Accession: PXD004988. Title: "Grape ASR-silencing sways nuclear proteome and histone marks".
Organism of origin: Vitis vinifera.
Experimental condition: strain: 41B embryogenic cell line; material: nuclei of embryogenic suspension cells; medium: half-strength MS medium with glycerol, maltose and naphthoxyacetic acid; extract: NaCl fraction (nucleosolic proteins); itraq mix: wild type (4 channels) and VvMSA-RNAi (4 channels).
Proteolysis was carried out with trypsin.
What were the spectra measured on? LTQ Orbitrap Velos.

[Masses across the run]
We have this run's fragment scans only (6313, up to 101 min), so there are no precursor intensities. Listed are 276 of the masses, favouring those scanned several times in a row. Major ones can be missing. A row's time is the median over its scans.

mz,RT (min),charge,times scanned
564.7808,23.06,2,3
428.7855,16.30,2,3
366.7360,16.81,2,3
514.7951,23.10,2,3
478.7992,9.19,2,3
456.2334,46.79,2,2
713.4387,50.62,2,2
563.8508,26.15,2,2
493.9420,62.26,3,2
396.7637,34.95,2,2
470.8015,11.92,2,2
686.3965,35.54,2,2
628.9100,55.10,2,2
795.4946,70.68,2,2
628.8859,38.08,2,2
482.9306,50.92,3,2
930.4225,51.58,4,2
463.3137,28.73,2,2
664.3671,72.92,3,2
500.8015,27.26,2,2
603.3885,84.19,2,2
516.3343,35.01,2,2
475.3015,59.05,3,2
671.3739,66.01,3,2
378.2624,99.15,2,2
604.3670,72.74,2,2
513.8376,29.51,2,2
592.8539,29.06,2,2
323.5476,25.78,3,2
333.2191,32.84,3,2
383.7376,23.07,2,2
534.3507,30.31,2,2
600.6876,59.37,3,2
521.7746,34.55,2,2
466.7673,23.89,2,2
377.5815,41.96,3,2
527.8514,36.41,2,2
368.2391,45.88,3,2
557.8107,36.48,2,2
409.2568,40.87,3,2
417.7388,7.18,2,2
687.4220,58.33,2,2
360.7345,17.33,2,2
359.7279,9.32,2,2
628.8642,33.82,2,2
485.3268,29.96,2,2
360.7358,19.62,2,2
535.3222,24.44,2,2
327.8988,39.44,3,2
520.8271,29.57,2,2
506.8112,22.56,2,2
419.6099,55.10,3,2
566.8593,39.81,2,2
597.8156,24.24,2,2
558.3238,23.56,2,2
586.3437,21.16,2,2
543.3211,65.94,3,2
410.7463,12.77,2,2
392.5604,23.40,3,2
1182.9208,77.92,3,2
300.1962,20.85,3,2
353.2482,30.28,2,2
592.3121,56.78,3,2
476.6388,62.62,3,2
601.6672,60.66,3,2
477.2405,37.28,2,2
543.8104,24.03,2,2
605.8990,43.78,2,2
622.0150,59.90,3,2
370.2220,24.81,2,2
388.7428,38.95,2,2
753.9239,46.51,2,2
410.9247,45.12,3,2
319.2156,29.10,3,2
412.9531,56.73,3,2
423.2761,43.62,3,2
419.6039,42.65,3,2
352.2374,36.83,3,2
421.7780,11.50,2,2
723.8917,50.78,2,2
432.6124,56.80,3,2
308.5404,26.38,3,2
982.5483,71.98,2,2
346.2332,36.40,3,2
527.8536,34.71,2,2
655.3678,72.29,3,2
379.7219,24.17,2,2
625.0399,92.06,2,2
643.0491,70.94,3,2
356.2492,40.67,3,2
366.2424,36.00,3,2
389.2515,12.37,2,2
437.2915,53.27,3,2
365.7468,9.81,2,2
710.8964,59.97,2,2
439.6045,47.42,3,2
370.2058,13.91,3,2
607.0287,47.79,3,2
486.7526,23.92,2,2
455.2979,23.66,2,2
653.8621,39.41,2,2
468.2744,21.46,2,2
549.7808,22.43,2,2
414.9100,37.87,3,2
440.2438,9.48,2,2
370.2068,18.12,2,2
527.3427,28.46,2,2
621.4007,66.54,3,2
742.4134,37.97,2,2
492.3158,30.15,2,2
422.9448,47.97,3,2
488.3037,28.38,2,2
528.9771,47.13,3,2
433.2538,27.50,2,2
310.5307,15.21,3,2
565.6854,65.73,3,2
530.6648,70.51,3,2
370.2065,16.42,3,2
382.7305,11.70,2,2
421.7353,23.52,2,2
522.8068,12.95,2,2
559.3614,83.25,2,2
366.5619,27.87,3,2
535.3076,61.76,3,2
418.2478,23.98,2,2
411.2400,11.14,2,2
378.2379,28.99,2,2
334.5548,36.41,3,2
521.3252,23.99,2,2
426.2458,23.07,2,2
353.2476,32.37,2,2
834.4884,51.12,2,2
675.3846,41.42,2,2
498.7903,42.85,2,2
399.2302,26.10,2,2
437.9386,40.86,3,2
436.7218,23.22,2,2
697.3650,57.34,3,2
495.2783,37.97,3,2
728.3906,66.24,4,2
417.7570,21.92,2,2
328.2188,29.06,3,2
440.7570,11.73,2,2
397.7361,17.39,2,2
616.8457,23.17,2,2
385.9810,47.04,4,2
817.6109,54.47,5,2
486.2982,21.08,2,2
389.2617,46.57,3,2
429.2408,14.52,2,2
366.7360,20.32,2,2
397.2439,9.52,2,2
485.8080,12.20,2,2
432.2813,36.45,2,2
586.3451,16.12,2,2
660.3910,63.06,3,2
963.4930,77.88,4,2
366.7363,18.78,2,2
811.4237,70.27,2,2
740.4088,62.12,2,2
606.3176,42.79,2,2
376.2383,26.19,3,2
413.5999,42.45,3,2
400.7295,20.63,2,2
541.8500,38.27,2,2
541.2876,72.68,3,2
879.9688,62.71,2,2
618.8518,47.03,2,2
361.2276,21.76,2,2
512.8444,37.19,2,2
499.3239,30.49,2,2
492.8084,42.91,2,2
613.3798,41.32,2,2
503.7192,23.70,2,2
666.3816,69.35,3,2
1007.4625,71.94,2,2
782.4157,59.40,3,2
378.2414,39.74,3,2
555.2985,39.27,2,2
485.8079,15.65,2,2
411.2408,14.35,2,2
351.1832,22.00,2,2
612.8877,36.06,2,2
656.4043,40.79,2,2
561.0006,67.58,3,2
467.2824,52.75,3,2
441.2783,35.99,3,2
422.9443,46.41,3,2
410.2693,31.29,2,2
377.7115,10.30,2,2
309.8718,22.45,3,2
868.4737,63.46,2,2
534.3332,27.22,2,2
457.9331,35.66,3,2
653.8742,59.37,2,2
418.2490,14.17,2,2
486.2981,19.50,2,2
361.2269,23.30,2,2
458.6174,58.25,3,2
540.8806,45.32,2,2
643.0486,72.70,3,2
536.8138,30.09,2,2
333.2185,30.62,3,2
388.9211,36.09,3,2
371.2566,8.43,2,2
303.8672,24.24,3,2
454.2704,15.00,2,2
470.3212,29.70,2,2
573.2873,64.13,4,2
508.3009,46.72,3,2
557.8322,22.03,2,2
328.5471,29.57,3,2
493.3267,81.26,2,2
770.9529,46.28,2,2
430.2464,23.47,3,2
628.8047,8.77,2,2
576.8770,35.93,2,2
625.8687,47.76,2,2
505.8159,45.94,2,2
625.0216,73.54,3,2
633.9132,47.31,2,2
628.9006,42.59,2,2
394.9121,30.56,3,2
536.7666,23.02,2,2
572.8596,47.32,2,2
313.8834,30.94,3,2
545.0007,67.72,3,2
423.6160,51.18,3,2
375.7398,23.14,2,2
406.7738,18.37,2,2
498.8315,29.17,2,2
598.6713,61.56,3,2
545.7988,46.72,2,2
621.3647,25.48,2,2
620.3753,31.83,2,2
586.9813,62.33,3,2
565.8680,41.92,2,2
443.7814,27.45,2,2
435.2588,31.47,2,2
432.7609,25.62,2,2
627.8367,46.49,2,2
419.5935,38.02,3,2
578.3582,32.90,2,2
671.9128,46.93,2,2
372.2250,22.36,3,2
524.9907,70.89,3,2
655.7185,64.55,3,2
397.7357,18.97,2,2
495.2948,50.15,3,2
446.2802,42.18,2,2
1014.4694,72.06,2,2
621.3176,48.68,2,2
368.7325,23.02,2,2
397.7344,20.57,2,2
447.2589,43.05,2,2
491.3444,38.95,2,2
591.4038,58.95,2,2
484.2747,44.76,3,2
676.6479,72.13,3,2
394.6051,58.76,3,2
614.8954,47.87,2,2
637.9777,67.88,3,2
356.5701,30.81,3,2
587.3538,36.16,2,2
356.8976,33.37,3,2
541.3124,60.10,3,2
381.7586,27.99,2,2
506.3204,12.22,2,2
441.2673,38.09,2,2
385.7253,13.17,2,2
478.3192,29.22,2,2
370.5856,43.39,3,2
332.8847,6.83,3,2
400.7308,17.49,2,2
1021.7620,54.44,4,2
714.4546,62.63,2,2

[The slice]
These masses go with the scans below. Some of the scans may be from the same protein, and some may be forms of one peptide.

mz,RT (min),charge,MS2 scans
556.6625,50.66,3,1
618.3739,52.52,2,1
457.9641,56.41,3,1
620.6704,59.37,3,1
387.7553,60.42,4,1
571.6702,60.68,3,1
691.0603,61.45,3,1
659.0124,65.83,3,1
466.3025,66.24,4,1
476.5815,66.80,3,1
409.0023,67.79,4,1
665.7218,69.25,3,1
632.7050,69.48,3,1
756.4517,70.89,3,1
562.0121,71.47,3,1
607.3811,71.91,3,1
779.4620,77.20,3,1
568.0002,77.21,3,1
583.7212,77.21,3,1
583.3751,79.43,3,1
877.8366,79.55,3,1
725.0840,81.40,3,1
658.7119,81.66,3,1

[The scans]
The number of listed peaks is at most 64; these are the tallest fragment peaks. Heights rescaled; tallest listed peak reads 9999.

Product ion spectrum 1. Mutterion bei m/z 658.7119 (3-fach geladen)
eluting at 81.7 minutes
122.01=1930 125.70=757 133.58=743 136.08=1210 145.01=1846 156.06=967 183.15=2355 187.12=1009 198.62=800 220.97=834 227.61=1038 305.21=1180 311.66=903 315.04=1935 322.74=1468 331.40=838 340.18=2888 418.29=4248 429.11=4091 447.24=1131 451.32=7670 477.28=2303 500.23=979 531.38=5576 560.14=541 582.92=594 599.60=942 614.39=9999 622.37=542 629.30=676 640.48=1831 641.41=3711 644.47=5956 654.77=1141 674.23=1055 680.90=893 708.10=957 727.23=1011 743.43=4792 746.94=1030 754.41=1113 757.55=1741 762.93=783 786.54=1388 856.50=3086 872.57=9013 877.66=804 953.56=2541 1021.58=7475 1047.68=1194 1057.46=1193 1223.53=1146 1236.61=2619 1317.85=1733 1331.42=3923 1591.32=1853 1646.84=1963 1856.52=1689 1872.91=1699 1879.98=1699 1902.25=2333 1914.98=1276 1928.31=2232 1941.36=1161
Assignments: 451.32 [y1] | 614.39 [y2] | 743.43 [y3] | 856.50 [y4] | 953.56 [y5] | 477.28 [y5(2+)] | 418.29 [b1] | 531.38 [b2] | 644.47 [b3] | 757.55 [b4] | 872.57 [b5] | 1021.58 [b6] | 340.18 [internal PLE] | 136.08 [immonium Y] | 305.21 [intact tag]
Proposed sequence: [+304.2054]-IILLDC[+45.9877]PLEYK[+304.2054]
Chance of being right: 99%
Source protein: T-complex protein 1 subunit gamma (CCT3_1, A0A438F6R2)

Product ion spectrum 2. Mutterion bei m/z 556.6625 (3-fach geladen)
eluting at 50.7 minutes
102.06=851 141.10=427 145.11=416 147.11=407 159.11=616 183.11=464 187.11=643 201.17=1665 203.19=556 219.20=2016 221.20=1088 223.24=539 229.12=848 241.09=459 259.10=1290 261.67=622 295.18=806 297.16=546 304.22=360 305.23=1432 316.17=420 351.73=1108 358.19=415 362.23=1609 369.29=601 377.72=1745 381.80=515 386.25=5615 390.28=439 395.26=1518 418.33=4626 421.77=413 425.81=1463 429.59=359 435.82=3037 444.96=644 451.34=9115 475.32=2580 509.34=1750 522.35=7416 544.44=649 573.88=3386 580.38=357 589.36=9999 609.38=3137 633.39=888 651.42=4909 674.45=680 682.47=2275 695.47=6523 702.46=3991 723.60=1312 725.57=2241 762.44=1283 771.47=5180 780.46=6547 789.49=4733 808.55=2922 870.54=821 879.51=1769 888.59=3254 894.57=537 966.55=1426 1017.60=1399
Assignments: 522.35 [y2] | 261.67 [y2(2+)] | 651.42 [y3] | 780.46 [y4] | 879.51 [y5] | 966.55 [y6] | 362.23 [b1] | 475.32 [b2] | 589.36 [b3] | 702.46 [b4] | 789.49 [b5] | 888.59 [b6] | 1017.60 [b7] | 633.39 [y3-H2O] | 762.44 [y4-H2O] | 771.47 [b5-H2O] | 870.54 [b6-H2O] | 674.45 [a4] | 229.12 [internal VE] | 102.06 [immonium E]
Proposed sequence: [+304.2054]-GLNISVEEAK[+304.2054]
Chance of being right: 99%
Source protein: MORF/ORRM1/DAG-like MORF domain-containing protein (VIT_12s0035g00240, F6HK80)

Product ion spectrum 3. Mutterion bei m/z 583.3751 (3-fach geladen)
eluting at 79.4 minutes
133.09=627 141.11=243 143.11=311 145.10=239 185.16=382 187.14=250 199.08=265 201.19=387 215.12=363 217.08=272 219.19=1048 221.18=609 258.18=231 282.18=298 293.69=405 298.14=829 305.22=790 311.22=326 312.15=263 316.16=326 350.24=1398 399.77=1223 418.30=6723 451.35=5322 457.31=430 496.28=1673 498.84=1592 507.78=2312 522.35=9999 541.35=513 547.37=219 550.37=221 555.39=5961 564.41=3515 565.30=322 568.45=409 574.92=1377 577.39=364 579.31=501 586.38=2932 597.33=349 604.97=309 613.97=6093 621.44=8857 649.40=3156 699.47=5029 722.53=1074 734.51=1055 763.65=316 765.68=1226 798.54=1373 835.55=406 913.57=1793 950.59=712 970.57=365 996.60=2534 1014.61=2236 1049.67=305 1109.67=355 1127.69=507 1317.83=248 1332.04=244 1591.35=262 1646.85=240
Assignments: 522.35 [y2] | 621.44 [y3] | 311.22 [y3(2+)] | 734.51 [y4] | 835.55 [y5] | 950.59 [y6] | 1049.67 [y7] | 418.30 [b1] | 586.38 [b3] | 699.47 [b4] | 798.54 [b5] | 913.57 [b6] | 1014.61 [b7] | 1127.69 [b8] | 996.60 [b7-H2O] | 1109.67 [b8-H2O] | 577.39 [p-H2O(3+)] | 217.08 [internal DT] | 282.18 [internal PAL] | 496.28 [internal PALVD] | 597.33 [internal PALVDT] | 305.22 [intact tag]
Proposed sequence: [+304.2054]-IPALVDTLVAK[+304.2054]
Chance of being right: 99%
Source protein: 65-kDa microtubule-associated protein 1 (VITISV_007561, A5AW68)

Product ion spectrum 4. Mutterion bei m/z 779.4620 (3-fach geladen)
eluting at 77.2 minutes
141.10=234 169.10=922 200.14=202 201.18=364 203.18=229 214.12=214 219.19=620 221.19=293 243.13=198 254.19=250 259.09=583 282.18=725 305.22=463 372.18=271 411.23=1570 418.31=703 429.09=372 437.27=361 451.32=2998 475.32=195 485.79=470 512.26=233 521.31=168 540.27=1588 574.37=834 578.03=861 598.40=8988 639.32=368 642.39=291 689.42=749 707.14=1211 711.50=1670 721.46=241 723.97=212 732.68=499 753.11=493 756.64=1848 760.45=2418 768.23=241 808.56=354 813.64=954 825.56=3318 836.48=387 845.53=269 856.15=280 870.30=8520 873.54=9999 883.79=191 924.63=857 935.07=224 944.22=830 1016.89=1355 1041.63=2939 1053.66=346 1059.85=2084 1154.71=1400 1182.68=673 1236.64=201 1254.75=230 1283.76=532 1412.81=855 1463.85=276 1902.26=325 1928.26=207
Assignments: 451.32 [y1] | 598.40 [y2] | 1053.66 [y6] | 1182.68 [y7] | 1463.85 [y10] | 418.31 [b1] | 475.32 [b2] | 689.42 [b4] | 760.45 [b5] | 873.54 [b6] | 1041.63 [b8] | 1154.71 [b9] | 1283.76 [b10] | 1412.81 [b11] | 141.10 [internal PA-CO] | 169.10 [internal PA] | 214.12 [internal VN] | 243.13 [internal IE] | 259.09 [internal EE] | 282.18 [internal AIP] | 372.18 [internal IEE] | 411.23 [internal PAIE] | 540.27 [internal PAIEE] | 305.22 [intact tag]
Proposed sequence: [+304.2054]-IGVN[+0.9840]AIPAIEEVNIFK[+304.2054]
Chance of being right: 98%
Source protein: Nascent polypeptide-associated complex subunit beta (VitviT2T_026779, A0ABY9DQB6)

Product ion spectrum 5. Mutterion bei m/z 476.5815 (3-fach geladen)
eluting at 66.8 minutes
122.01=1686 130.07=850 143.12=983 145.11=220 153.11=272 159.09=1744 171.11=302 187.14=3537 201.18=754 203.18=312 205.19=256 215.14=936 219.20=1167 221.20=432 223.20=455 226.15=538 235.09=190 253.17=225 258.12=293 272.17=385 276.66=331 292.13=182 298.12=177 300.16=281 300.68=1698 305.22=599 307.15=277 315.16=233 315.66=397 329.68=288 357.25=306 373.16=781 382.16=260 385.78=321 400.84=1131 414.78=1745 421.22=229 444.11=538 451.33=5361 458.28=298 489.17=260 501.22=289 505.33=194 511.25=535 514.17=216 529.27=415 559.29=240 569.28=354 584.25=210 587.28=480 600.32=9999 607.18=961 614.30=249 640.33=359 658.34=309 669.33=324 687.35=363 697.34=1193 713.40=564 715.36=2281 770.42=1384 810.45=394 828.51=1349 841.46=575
Assignments: 451.33 [y1] | 226.15 [y1(2+)] | 600.32 [y2] | 713.40 [y3] | 770.42 [y4] | 841.46 [y5] | 421.22 [y5(2+)] | 215.14 [b2] | 272.17 [b3] | 587.28 [b5] | 658.34 [b6] | 715.36 [b7] | 569.28 [b5-H2O] | 640.33 [b6-H2O] | 697.34 [b7-H2O] | 810.45 [b8-H2O] | 187.14 [a2] | 559.29 [a5] | 687.35 [a7] | 143.12 [internal LG-CO] | 171.11 [internal LG] | 258.12 [internal WA] | 300.16 [internal LGE] | 373.16 [internal GEW] | 159.09 [immonium W] | 305.22 [intact tag]
Proposed sequence: TLGEWAGLC[+45.9877]K[+304.2054]
Chance of being right: 99%
Source protein: 40S ribosomal protein S12 (VIT_09s0070g00050, D7U865)

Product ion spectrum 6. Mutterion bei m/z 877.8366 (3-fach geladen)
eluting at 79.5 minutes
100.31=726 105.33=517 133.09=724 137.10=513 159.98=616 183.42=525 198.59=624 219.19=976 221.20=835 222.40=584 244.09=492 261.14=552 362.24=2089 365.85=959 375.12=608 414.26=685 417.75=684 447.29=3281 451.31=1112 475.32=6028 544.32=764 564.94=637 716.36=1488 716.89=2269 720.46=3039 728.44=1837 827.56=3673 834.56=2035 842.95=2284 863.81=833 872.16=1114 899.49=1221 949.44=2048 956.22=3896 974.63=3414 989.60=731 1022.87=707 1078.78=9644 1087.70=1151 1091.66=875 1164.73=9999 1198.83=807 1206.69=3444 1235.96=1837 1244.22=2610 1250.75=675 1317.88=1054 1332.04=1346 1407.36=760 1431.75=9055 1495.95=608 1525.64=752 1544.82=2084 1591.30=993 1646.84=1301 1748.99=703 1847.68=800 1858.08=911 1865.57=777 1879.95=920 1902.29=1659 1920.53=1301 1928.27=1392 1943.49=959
Assignments: 451.31 [y1] | 720.46 [y4] | 417.75 [y5(2+)] | 1431.75 [y10] | 716.36 [y10(2+)] | 1544.82 [y11] | 362.24 [b1] | 475.32 [b2] | 728.44 [b5] | 974.63 [b7] | 1087.70 [b8] | 872.16 [p-NH3(3+)]
Proposed sequence: [+304.2054]-GLPGVVFILPDSYINPATK[+304.2054] with a sodium ion in place of a proton (+21.982 Da); the site is not settled
Chance of being right: 90%
Source protein: MORF/ORRM1/DAG-like MORF domain-containing protein (VIT_12s0035g00240, F6HK80)

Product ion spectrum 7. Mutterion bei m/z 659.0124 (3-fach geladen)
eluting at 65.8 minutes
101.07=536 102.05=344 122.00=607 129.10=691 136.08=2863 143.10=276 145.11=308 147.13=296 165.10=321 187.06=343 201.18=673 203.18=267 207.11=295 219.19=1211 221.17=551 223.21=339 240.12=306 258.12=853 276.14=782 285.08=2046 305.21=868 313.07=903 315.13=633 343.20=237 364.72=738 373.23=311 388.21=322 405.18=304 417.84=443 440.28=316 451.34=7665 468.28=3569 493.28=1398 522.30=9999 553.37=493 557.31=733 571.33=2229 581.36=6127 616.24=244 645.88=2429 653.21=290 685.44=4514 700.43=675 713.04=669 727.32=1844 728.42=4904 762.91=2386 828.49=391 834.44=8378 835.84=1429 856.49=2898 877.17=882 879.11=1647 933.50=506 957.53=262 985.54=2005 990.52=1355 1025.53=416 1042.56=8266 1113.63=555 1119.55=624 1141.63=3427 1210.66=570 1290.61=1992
Assignments: 685.44 [y3] | 834.44 [y4] | 933.50 [y5] | 990.52 [y6] | 1119.55 [y7] | 468.28 [b1] | 581.36 [b2] | 728.42 [b3] | 856.49 [b4] | 985.54 [b5] | 1042.56 [b6] | 1141.63 [b7] | 1290.61 [b8] | 1025.53 [b6-NH3] | 440.28 [a1] | 553.37 [a2] | 700.43 [a3] | 828.49 [a4] | 957.53 [a5] | 1113.63 [a7] | 276.14 [internal FQ] | 285.08 [internal C[+45.9877]Y-CO] | 313.07 [internal C[+45.9877]Y] | 315.13 [internal QEG] | 405.18 [internal FQE] | 101.07 [immonium Q] | 102.05 [immonium E] | 136.08 [immonium Y] | 305.21 [intact tag]
Proposed sequence: [+304.2054]-YLFQEGVC[+45.9877]YAK[+304.2054]
Chance of being right: 99%
Source protein: 40S ribosomal protein S10-1 (RPS10-1_1, A0A438IZ06)

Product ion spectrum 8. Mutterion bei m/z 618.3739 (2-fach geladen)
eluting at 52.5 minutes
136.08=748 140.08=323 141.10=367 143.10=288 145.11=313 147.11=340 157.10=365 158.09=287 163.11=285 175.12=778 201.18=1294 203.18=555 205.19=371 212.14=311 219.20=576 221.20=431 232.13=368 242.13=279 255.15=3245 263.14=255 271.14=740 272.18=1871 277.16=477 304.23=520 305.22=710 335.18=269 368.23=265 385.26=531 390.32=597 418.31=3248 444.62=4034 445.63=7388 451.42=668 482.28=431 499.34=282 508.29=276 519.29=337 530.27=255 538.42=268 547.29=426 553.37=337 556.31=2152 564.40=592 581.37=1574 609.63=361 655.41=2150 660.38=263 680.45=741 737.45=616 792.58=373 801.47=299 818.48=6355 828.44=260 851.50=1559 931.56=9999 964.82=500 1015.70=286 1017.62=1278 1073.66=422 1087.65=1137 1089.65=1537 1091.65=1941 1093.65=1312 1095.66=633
Assignments: 175.12 [y1] | 272.18 [y2] | 385.26 [y3] | 556.31 [y5] | 655.41 [y6] | 818.48 [y7] | 418.31 [b1] | 581.37 [b2] | 680.45 [b3] | 737.45 [b4] | 851.50 [b5] | 158.09 [y1-NH3] | 255.15 [y2-NH3] | 368.23 [y3-NH3] | 482.28 [y4-NH3] | 801.47 [y7-NH3] | 390.32 [a1] | 553.37 [a2] | 271.14 [internal VGN] | 136.08 [immonium Y] | 305.22 [intact tag]
Proposed sequence: [+304.2054]-LYVGNIPR
Chance of being right: 99%
Source protein: RRM domain-containing protein (VitviT2T_020636, A0ABY9D6P7)

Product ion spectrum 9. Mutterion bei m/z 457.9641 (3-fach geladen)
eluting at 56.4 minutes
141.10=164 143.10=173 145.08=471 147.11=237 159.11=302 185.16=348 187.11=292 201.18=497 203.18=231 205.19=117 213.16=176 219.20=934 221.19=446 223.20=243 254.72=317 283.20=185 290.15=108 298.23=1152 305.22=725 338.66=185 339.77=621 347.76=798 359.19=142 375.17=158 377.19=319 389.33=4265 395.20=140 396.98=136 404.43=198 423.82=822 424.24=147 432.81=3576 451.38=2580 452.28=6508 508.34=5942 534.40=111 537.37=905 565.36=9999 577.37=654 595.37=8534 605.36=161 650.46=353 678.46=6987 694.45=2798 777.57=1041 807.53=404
Assignments: 508.34 [y2] | 595.37 [y3] | 694.45 [y4] | 807.53 [y5] | 452.28 [b1] | 565.36 [b2] | 678.46 [b3] | 577.37 [y3-H2O] | 537.37 [a2] | 650.46 [a3] | 159.11 [internal VS-CO] | 185.16 [internal IV-CO] | 187.11 [internal VS] | 213.16 [internal IV] | 305.22 [intact tag]
Proposed sequence: [+304.2054]-FIIVSGK[+304.2054]
Chance of being right: 98%
Source protein: CCHC-type domain-containing protein (CK203_017526, A0A438IXP1)

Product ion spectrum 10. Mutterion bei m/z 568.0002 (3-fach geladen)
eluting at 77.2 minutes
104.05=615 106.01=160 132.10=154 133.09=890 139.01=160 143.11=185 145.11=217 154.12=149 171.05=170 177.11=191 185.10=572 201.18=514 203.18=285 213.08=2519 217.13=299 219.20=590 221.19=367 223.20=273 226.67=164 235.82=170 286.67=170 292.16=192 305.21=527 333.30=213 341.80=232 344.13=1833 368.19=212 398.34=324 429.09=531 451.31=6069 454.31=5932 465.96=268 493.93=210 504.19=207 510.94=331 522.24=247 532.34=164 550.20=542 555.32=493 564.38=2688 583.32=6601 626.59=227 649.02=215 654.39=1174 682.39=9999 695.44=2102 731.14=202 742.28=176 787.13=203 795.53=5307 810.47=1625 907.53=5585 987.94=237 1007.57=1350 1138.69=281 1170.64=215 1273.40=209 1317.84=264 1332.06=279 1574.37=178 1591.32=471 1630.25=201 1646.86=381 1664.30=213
Assignments: 451.31 [y1] | 564.38 [y2] | 695.44 [y3] | 810.47 [y4] | 907.53 [y5] | 583.32 [b2] | 682.39 [b3] | 1007.57 [b6] | 555.32 [a2] | 654.39 [a3] | 213.08 [internal PD] | 104.05 [immonium M]
Proposed sequence: [+304.2054]-FMVIPDMLK[+304.2054]
Chance of being right: 99%
Source protein: Small nuclear ribonucleoprotein Sm D3 (SMD3B_6, A0A438JTA2)

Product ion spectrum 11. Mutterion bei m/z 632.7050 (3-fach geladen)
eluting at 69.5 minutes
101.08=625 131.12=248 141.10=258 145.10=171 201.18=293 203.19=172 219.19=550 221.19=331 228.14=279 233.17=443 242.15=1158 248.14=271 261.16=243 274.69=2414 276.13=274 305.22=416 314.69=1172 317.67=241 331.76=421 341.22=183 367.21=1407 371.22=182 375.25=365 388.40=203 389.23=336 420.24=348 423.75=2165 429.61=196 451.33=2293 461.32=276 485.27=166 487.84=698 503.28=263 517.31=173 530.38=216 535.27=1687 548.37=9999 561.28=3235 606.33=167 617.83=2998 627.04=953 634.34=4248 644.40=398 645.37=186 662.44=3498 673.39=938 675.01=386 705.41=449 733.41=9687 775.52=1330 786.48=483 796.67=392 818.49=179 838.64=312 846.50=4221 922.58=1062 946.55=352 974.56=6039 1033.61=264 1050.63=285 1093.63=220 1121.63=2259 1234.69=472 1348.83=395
Assignments: 451.33 [y1] | 548.37 [y2] | 274.69 [y2(2+)] | 662.44 [y3] | 775.52 [y4] | 922.58 [y5] | 1050.63 [y6] | 420.24 [b1] | 535.27 [b2] | 634.34 [b3] | 733.41 [b4] | 846.50 [b5] | 974.56 [b6] | 1121.63 [b7] | 1234.69 [b8] | 644.40 [y3-H2O] | 645.37 [y3-NH3] | 1033.61 [y6-NH3] | 517.31 [y6-NH3(2+)] | 606.33 [a3] | 705.41 [a4] | 818.49 [a5] | 946.55 [a6] | 1093.63 [a7] | 627.04 [p-NH3(3+)] | 228.14 [internal LN] | 233.17 [internal FL-CO] | 242.15 [internal IQ] | 261.16 [internal FL] | 341.22 [internal VIQ] | 389.23 [internal IQF] | 101.08 [immonium Q] | 305.22 [intact tag]
Proposed sequence: [+304.2054]-DDVVIQFLNPK[+304.2054]
Chance of being right: 99%
Source protein: Nascent polypeptide-associated complex subunit beta (VitviT2T_026779, A0ABY9DQB6)

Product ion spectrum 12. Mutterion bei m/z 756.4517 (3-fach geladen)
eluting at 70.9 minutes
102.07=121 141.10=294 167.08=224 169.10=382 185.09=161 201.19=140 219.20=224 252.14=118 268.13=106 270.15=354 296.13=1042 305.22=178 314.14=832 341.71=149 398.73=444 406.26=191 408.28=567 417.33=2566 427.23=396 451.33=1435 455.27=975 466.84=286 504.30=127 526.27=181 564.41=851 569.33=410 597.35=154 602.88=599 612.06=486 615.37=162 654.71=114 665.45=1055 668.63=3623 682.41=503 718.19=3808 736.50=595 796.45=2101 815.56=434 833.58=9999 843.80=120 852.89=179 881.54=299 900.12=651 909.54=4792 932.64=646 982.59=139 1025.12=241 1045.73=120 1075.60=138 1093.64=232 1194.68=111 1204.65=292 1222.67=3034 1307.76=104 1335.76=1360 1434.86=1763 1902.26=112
Assignments: 564.41 [y2] | 665.45 [y3] | 736.50 [y4] | 406.26 [b1] | 569.33 [b2] | 682.41 [b3] | 796.45 [b4] | 909.54 [b5] | 1093.64 [b7] | 1222.67 [b8] | 1335.76 [b9] | 408.28 [y5-H2O(2+)] | 1075.60 [b7-H2O] | 1204.65 [b8-H2O] | 881.54 [a5] | 1194.68 [a8] | 1307.76 [a9] | 141.10 [internal PA-CO] | 167.08 [internal PS-H2O] | 169.10 [internal PA] | 185.09 [internal PS] | 270.15 [internal PAT] | 296.13 [internal PSE-H2O] | 314.14 [internal PSE] | 427.23 [internal LPSE] | 305.22 [intact tag]
Proposed sequence: [+304.2054]-TYLNLPSEIVPATLK[+304.2054]
Chance of being right: 99%
Source protein: 40S ribosomal protein S10-1 (RPS10-1_1, A0A438IZ06)

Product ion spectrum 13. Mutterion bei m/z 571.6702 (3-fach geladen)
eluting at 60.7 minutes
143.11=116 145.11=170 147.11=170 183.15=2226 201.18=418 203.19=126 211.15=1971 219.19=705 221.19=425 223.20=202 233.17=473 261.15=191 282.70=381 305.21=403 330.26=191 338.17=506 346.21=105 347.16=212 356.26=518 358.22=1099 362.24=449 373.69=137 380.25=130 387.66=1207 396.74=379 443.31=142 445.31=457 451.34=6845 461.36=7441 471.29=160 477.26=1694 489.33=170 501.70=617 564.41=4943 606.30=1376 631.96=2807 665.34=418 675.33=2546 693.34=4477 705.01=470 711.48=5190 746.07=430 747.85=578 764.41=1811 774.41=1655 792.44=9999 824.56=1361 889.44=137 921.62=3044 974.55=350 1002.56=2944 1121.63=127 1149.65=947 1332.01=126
Assignments: 451.34 [y1] | 564.41 [y2] | 282.70 [y2(2+)] | 711.48 [y3] | 824.56 [y4] | 921.62 [y5] | 362.24 [b1] | 477.26 [b2] | 606.30 [b3] | 693.34 [b4] | 792.44 [b5] | 889.44 [b6] | 1002.56 [b7] | 1149.65 [b8] | 675.33 [b4-H2O] | 774.41 [b5-H2O] | 665.34 [a4] | 764.41 [a5] | 974.55 [a7] | 1121.63 [a8] | 183.15 [internal PL-CO] | 211.15 [internal PL] | 471.29 [internal PLFL] | 305.21 [intact tag]
Proposed sequence: [+304.2054]-GN[+0.9840]ESVPLFLK[+304.2054]
Chance of being right: 99%
Source protein: C2H2-type domain-containing protein (VIT_06s0061g01240, D7SN59)

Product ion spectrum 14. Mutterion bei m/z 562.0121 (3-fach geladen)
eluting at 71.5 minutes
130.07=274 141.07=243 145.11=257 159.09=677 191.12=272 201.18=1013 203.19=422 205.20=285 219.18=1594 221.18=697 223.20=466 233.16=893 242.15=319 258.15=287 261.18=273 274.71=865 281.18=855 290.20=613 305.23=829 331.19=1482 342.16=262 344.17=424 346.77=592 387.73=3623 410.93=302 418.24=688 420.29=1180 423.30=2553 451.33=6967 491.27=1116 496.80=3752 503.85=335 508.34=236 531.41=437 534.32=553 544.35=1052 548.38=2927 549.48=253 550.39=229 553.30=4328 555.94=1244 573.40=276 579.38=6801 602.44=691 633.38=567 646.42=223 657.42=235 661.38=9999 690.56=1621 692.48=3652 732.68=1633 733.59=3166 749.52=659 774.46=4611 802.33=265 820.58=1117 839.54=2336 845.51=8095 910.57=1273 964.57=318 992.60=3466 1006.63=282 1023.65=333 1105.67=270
Assignments: 451.33 [y1] | 579.38 [y2] | 290.20 [y2(2+)] | 692.48 [y3] | 839.54 [y4] | 420.29 [y4(2+)] | 910.57 [y5] | 1023.65 [y6] | 491.27 [b2] | 661.38 [b4] | 774.46 [b5] | 845.51 [b6] | 992.60 [b7] | 1105.67 [b8] | 1006.63 [y6-NH3] | 534.32 [a3] | 633.38 [a4] | 242.15 [internal LQ]
Proposed sequence: [+304.2054]-DAAVIAFLQK[+304.2054]
Chance of being right: 50%
Alternative assignments: [+304.2054]-DAAVLAFLQK[+304.2054] (prob. 50%)
I/L variants: identical fragment masses.
Source protein: Trihelix transcription factor GT-2 (GT-2_7, A0A438JVV0)

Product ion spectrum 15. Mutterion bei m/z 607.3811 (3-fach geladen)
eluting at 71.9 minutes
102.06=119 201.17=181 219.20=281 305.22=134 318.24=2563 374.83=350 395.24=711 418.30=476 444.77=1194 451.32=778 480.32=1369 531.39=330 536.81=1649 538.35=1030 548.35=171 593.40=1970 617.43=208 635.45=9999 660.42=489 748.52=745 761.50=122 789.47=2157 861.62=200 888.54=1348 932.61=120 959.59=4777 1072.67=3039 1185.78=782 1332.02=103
Assignments: 451.32 [y1] | 538.35 [y2] | 932.61 [y6] | 418.30 [b1] | 531.39 [b2] | 660.42 [b3] | 789.47 [b4] | 888.54 [b5] | 959.59 [b6] | 1072.67 [b7] | 102.06 [immonium E]
Proposed sequence: [+304.2054]-ILEEVAIIPSK[+304.2054]
Chance of being right: 99%
Source protein: 40S ribosomal protein S17-4 (VitviT2T_019848, A0ABY9D3T7)

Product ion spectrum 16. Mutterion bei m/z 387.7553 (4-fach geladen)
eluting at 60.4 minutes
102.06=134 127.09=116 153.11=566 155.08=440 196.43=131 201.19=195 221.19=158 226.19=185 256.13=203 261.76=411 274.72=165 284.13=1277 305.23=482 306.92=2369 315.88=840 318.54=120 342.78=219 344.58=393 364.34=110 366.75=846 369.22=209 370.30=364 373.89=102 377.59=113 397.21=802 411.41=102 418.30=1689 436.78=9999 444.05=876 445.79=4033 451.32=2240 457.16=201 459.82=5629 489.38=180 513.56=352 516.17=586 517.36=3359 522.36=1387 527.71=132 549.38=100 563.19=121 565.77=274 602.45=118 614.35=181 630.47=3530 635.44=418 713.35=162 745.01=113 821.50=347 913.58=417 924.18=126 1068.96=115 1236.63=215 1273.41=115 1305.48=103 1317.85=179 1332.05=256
Assignments: 451.32 [y1] | 522.36 [y2] | 635.44 [y3] | 821.50 [y5] | 418.30 [b1] | 517.36 [b2] | 913.58 [b6] | 489.38 [a2] | 602.45 [a3] | 284.13 [internal PGE] | 397.21 [internal LPGE] | 102.06 [immonium E]
Proposed sequence: [+304.2054]-LVLPGELAK[+304.2054]
Chance of being right: 98%
Source protein: Histone H2B (HIS2B_5, A0A438DUV8)

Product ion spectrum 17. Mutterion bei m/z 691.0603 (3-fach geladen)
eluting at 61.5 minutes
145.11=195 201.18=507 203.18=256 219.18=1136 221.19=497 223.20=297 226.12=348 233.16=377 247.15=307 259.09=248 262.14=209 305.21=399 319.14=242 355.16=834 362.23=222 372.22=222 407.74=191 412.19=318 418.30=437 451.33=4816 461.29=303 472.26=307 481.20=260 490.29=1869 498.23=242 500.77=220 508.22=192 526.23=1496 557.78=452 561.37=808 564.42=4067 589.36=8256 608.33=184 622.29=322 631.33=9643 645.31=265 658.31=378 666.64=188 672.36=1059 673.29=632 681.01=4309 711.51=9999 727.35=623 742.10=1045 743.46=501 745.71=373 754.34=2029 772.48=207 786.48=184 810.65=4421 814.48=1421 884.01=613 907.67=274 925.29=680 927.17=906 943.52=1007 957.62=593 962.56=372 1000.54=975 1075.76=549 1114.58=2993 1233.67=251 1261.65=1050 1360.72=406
Assignments: 451.33 [y1] | 564.42 [y2] | 957.62 [y5] | 362.23 [b1] | 490.29 [b2] | 589.36 [b3] | 743.46 [b5] | 814.48 [b6] | 943.52 [b7] | 1000.54 [b8] | 1114.58 [b9] | 1261.65 [b10] | 1360.72 [b11] | 561.37 [a3] | 786.48 [a6] | 226.12 [internal PGA] | 319.14 [internal GNF] | 355.16 [internal PGAE] | 412.19 [internal PGAEG] | 526.23 [internal PGAEGN] | 305.21 [intact tag]
Proposed sequence: [+304.2054]-GQVPGAEGNFVFIK[+304.2054]
Chance of being right: 99%
Source protein: Large ribosomal subunit protein uL3m (VitviT2T_006276, A0ABY9BW80)

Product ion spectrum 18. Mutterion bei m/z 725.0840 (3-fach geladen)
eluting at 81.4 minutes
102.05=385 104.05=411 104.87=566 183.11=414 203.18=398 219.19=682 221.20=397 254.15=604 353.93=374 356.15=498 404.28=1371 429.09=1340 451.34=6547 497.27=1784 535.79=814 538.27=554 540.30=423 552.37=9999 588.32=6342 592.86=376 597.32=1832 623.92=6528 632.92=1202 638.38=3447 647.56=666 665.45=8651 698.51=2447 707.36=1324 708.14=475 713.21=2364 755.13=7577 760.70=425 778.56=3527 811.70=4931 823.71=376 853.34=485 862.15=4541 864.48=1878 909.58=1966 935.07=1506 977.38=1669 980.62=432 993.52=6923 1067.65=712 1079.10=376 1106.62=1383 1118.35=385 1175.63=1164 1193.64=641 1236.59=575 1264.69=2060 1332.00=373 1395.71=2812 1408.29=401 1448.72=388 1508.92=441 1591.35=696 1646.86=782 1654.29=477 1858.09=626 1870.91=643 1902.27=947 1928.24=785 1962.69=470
Assignments: 552.37 [y2] | 665.45 [y3] | 778.56 [y4] | 909.58 [y5] | 980.62 [y6] | 1067.65 [y7] | 404.28 [b1] | 638.38 [b3] | 864.48 [b5] | 993.52 [b6] | 1106.62 [b7] | 1193.64 [b8] | 1264.69 [b9] | 1395.71 [b10] | 1175.63 [b8-H2O] | 356.15 [internal PEE] | 102.05 [immonium E] | 104.05 [immonium M]
Proposed sequence: [+304.2054]-VFSPEEISAMILTK[+304.2054]
Chance of being right: 99%
Source protein: Luminal-binding protein 5 (BIP5_2, A0A438BUG6)

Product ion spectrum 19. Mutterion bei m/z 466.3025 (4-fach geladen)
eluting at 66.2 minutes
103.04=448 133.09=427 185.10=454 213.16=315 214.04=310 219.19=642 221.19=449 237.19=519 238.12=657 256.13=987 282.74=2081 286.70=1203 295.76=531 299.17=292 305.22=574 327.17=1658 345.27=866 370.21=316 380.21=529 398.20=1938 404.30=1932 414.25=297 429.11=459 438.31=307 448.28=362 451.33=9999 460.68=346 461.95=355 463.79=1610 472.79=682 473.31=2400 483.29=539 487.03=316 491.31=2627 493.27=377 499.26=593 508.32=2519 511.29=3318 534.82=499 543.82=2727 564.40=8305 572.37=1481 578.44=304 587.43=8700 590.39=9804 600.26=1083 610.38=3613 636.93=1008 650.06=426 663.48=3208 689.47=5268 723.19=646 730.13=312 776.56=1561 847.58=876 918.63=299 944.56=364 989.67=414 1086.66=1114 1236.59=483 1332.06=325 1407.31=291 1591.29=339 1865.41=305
Assignments: 451.33 [y1] | 564.40 [y2] | 663.48 [y3] | 776.56 [y4] | 847.58 [y5] | 918.63 [y6] | 989.67 [y7] | 636.93 [y10(2+)] | 491.31 [b2] | 590.39 [b3] | 689.47 [b4] | 944.56 [b7] | 1086.66 [b9] | 473.31 [b2-H2O] | 572.37 [b3-H2O] | 185.10 [internal PS] | 213.16 [internal LV] | 238.12 [internal PSA-H2O] | 256.13 [internal PSA] | 327.17 [internal PSAA] | 398.20 [internal PSAAA] | 511.29 [internal PSAAAL] | 305.22 [intact tag]
Proposed sequence: [+304.2054]-VSVVPSAAALVIK[+304.2054]
Chance of being right: 99%
Source protein: 60S ribosomal protein L12 (RPL12_1, A0A438DTD6)

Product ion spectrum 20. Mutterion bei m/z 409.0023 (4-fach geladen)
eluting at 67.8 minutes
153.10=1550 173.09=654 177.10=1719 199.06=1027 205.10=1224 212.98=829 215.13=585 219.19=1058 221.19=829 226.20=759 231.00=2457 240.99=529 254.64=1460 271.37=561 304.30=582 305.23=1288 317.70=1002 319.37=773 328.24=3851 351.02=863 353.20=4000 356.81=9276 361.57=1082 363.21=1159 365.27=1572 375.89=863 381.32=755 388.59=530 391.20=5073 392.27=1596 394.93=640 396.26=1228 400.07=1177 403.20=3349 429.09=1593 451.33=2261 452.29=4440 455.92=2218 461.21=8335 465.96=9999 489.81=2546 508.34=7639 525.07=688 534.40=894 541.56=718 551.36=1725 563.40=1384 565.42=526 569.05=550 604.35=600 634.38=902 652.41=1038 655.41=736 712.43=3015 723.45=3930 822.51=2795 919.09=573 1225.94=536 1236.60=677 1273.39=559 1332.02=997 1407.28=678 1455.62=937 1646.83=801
Assignments: 451.33 [y1] | 508.34 [y2] | 655.41 [y3] | 712.43 [y4] | 452.29 [b1] | 551.36 [b2] | 652.41 [b3] | 723.45 [b4] | 822.51 [b5]
Proposed sequence: [+304.2054]-FVTAVVGFGK[+304.2054]
Chance of being right: 99%
Source protein: 40S ribosomal protein S30 (VitviT2T_013281, A0ABY9CIN8)

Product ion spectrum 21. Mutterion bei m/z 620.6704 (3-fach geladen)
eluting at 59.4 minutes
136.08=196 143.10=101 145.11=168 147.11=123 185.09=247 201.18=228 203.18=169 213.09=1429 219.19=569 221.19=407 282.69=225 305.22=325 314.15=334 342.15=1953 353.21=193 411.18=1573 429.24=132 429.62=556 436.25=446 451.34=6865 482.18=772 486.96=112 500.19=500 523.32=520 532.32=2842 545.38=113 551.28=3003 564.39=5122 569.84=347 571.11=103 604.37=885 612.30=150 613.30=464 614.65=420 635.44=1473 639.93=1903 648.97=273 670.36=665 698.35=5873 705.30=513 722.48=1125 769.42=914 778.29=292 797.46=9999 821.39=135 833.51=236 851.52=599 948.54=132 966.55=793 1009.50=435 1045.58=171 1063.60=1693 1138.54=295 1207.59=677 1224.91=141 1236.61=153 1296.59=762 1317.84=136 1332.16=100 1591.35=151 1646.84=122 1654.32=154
Assignments: 564.39 [y2] | 635.44 [y3] | 722.48 [y4] | 851.52 [y5] | 966.55 [y6] | 1063.60 [y7] | 532.32 [y7(2+)] | 436.25 [b1] | 551.28 [b2] | 698.35 [b3] | 1009.50 [b6] | 1138.54 [b7] | 1296.59 [b9] | 833.51 [y5-H2O] | 948.54 [y6-H2O] | 1045.58 [y7-H2O] | 1207.59 [b8-H2O] | 670.36 [a3] | 185.09 [internal PD-CO] | 213.09 [internal PD] | 305.22 [intact tag]
Proposed sequence: [+304.2054]-MDFVPDESAIK[+304.2054]
Chance of being right: 99%
Source protein: 40S ribosomal protein S17-4 (VitviT2T_019848, A0ABY9D3T7)

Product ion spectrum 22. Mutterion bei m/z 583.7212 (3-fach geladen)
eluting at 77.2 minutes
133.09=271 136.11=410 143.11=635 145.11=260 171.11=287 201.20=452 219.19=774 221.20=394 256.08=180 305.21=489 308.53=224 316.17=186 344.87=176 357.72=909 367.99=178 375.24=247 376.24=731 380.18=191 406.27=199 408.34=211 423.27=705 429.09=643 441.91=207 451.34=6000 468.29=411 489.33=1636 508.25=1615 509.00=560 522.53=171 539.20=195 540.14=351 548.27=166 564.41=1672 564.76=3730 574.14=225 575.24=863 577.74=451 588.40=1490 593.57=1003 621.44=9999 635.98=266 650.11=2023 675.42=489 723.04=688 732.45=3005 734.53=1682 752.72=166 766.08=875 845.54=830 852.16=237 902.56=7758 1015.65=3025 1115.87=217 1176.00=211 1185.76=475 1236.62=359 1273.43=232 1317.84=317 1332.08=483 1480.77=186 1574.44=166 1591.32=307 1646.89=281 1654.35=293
Assignments: 451.34 [y1] | 564.41 [y2] | 621.44 [y3] | 734.53 [y4] | 376.24 [b1] | 489.33 [b2] | 588.40 [b3] | 675.42 [b4] | 732.45 [b5] | 845.54 [b6] | 902.56 [b7] | 1015.65 [b8] | 1185.76 [b10] | 577.74 [p-H2O(3+)] | 171.11 [internal GL] | 305.21 [intact tag]
Proposed sequence: [+304.2054]-AIVSGLGLLGIK[+304.2054]
Chance of being right: 98%
Source protein: Protein RETICULATA-related 1, chloroplastic (VitviT2T_018599, A0ABY9CYK2)

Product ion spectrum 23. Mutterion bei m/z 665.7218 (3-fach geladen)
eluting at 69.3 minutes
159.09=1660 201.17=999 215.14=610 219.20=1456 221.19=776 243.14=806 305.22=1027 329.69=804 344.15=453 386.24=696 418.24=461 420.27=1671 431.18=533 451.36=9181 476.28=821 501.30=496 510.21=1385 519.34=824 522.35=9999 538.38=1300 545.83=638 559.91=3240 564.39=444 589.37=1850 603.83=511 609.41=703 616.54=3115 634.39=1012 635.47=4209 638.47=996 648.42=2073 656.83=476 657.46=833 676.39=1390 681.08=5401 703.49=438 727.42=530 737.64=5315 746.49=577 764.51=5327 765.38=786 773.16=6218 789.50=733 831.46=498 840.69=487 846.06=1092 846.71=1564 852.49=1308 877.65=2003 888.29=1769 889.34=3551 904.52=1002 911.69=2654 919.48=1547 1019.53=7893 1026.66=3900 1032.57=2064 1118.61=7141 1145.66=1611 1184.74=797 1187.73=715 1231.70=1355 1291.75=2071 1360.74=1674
Assignments: 522.35 [y2] | 635.47 [y3] | 764.51 [y4] | 476.28 [b2] | 589.37 [b3] | 676.39 [b4] | 789.50 [b5] | 904.52 [b6] | 1019.53 [b7] | 1118.61 [b8] | 1231.70 [b9] | 1360.74 [b10] | 746.49 [y4-H2O] | 344.15 [internal LDD] | 431.18 [internal SLDD]
Proposed sequence: [+304.2054]-GNISLDDVIEIAK[+304.2054]
Chance of being right: 99%
Source protein: 60S ribosomal protein L12 (RPL12_1, A0A438DTD6)

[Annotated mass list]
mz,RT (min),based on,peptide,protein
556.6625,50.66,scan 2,[+304.2054]-GLNISVEEAK[+304.2054],MORF/ORRM1/DAG-like MORF domain-containing protein (F6HK80)
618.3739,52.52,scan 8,[+304.2054]-LYVGNIPR,RRM domain-containing protein (A0ABY9D6P7)
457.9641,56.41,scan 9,[+304.2054]-FIIVSGK[+304.2054],CCHC-type domain-containing protein (A0A438IXP1)
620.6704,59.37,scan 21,[+304.2054]-MDFVPDESAIK[+304.2054],40S ribosomal protein S17-4 (A0ABY9D3T7)
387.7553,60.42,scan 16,[+304.2054]-LVLPGELAK[+304.2054],Histone H2B (A0A438DUV8)
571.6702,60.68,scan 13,[+304.2054]-GN[+0.9840]ESVPLFLK[+304.2054],C2H2-type domain-containing protein (D7SN59)
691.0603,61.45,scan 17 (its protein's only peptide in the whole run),[+304.2054]-GQVPGAEGNFVFIK[+304.2054],Large ribosomal subunit protein uL3m (A0ABY9BW80) (rests on one peptide)
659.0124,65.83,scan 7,[+304.2054]-YLFQEGVC[+45.9877]YAK[+304.2054],40S ribosomal protein S10-1 (A0A438IZ06)
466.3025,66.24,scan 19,[+304.2054]-VSVVPSAAALVIK[+304.2054],60S ribosomal protein L12 (A0A438DTD6)
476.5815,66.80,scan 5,TLGEWAGLC[+45.9877]K[+304.2054],40S ribosomal protein S12 (D7U865)
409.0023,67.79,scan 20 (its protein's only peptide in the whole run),[+304.2054]-FVTAVVGFGK[+304.2054],40S ribosomal protein S30 (A0ABY9CIN8) (rests on one peptide)
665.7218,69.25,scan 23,[+304.2054]-GNISLDDVIEIAK[+304.2054],60S ribosomal protein L12 (A0A438DTD6)
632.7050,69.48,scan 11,[+304.2054]-DDVVIQFLNPK[+304.2054],Nascent polypeptide-associated complex subunit beta (A0ABY9DQB6)
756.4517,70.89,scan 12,[+304.2054]-TYLNLPSEIVPATLK[+304.2054],40S ribosomal protein S10-1 (A0A438IZ06)
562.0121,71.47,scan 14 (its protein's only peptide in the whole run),[+304.2054]-DAAVIAFLQK[+304.2054] (I or L uncertain),Trihelix transcription factor GT-2 (A0A438JVV0) (rests on one peptide)
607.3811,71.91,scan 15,[+304.2054]-ILEEVAIIPSK[+304.2054],40S ribosomal protein S17-4 (A0ABY9D3T7)
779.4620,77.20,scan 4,[+304.2054]-IGVN[+0.9840]AIPAIEEVNIFK[+304.2054],Nascent polypeptide-associated complex subunit beta (A0ABY9DQB6)
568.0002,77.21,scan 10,[+304.2054]-FMVIPDMLK[+304.2054],Small nuclear ribonucleoprotein Sm D3 (A0A438JTA2)
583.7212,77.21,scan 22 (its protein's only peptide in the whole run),[+304.2054]-AIVSGLGLLGIK[+304.2054],"Protein RETICULATA-related 1, chloroplastic (A0ABY9CYK2) (rests on one peptide)"
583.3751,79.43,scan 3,[+304.2054]-IPALVDTLVAK[+304.2054],65-kDa microtubule-associated protein 1 (A5AW68)
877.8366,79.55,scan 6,"[+304.2054]-GLPGVVFILPDSYINPATK[+304.2054], carrying a sodium ion in place of a proton (+21.982 Da) at an undetermined site",MORF/ORRM1/DAG-like MORF domain-containing protein (F6HK80)
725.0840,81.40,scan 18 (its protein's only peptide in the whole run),[+304.2054]-VFSPEEISAMILTK[+304.2054],Luminal-binding protein 5 (A0A438BUG6) (rests on one peptide)
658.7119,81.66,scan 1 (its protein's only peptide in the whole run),[+304.2054]-IILLDC[+45.9877]PLEYK[+304.2054],T-complex protein 1 subunit gamma (A0A438F6R2) (rests on one peptide)

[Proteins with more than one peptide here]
- Scans 2 and 6: 2 peptides of MORF/ORRM1/DAG-like MORF domain-containing protein (VIT_12s0035g00240, F6HK80). These scans cover residues 116-125 and 153-171 of its 403 residues.
- Scans 4 and 11: 2 peptides of Nascent polypeptide-associated complex subunit beta (VitviT2T_026779, A0ABY9DQB6). These scans cover residues 114-140 of its 228 residues.
- Scans 7 and 12: 2 peptides of 40S ribosomal protein S10-1 (RPS10-1_1, A0A438IZ06). These scans cover residues 75-85 and 116-130 of its 283 residues.
- Scans 15 and 21: 2 peptides of 40S ribosomal protein S17-4 (VitviT2T_019848, A0ABY9D3T7). These scans cover residues 85-95 and 133-143 of its 195 residues.
- Scans 19 and 23: 2 peptides of 60S ribosomal protein L12 (RPL12_1, A0A438DTD6). These scans cover residues 90-102 and 121-133 of its 184 residues.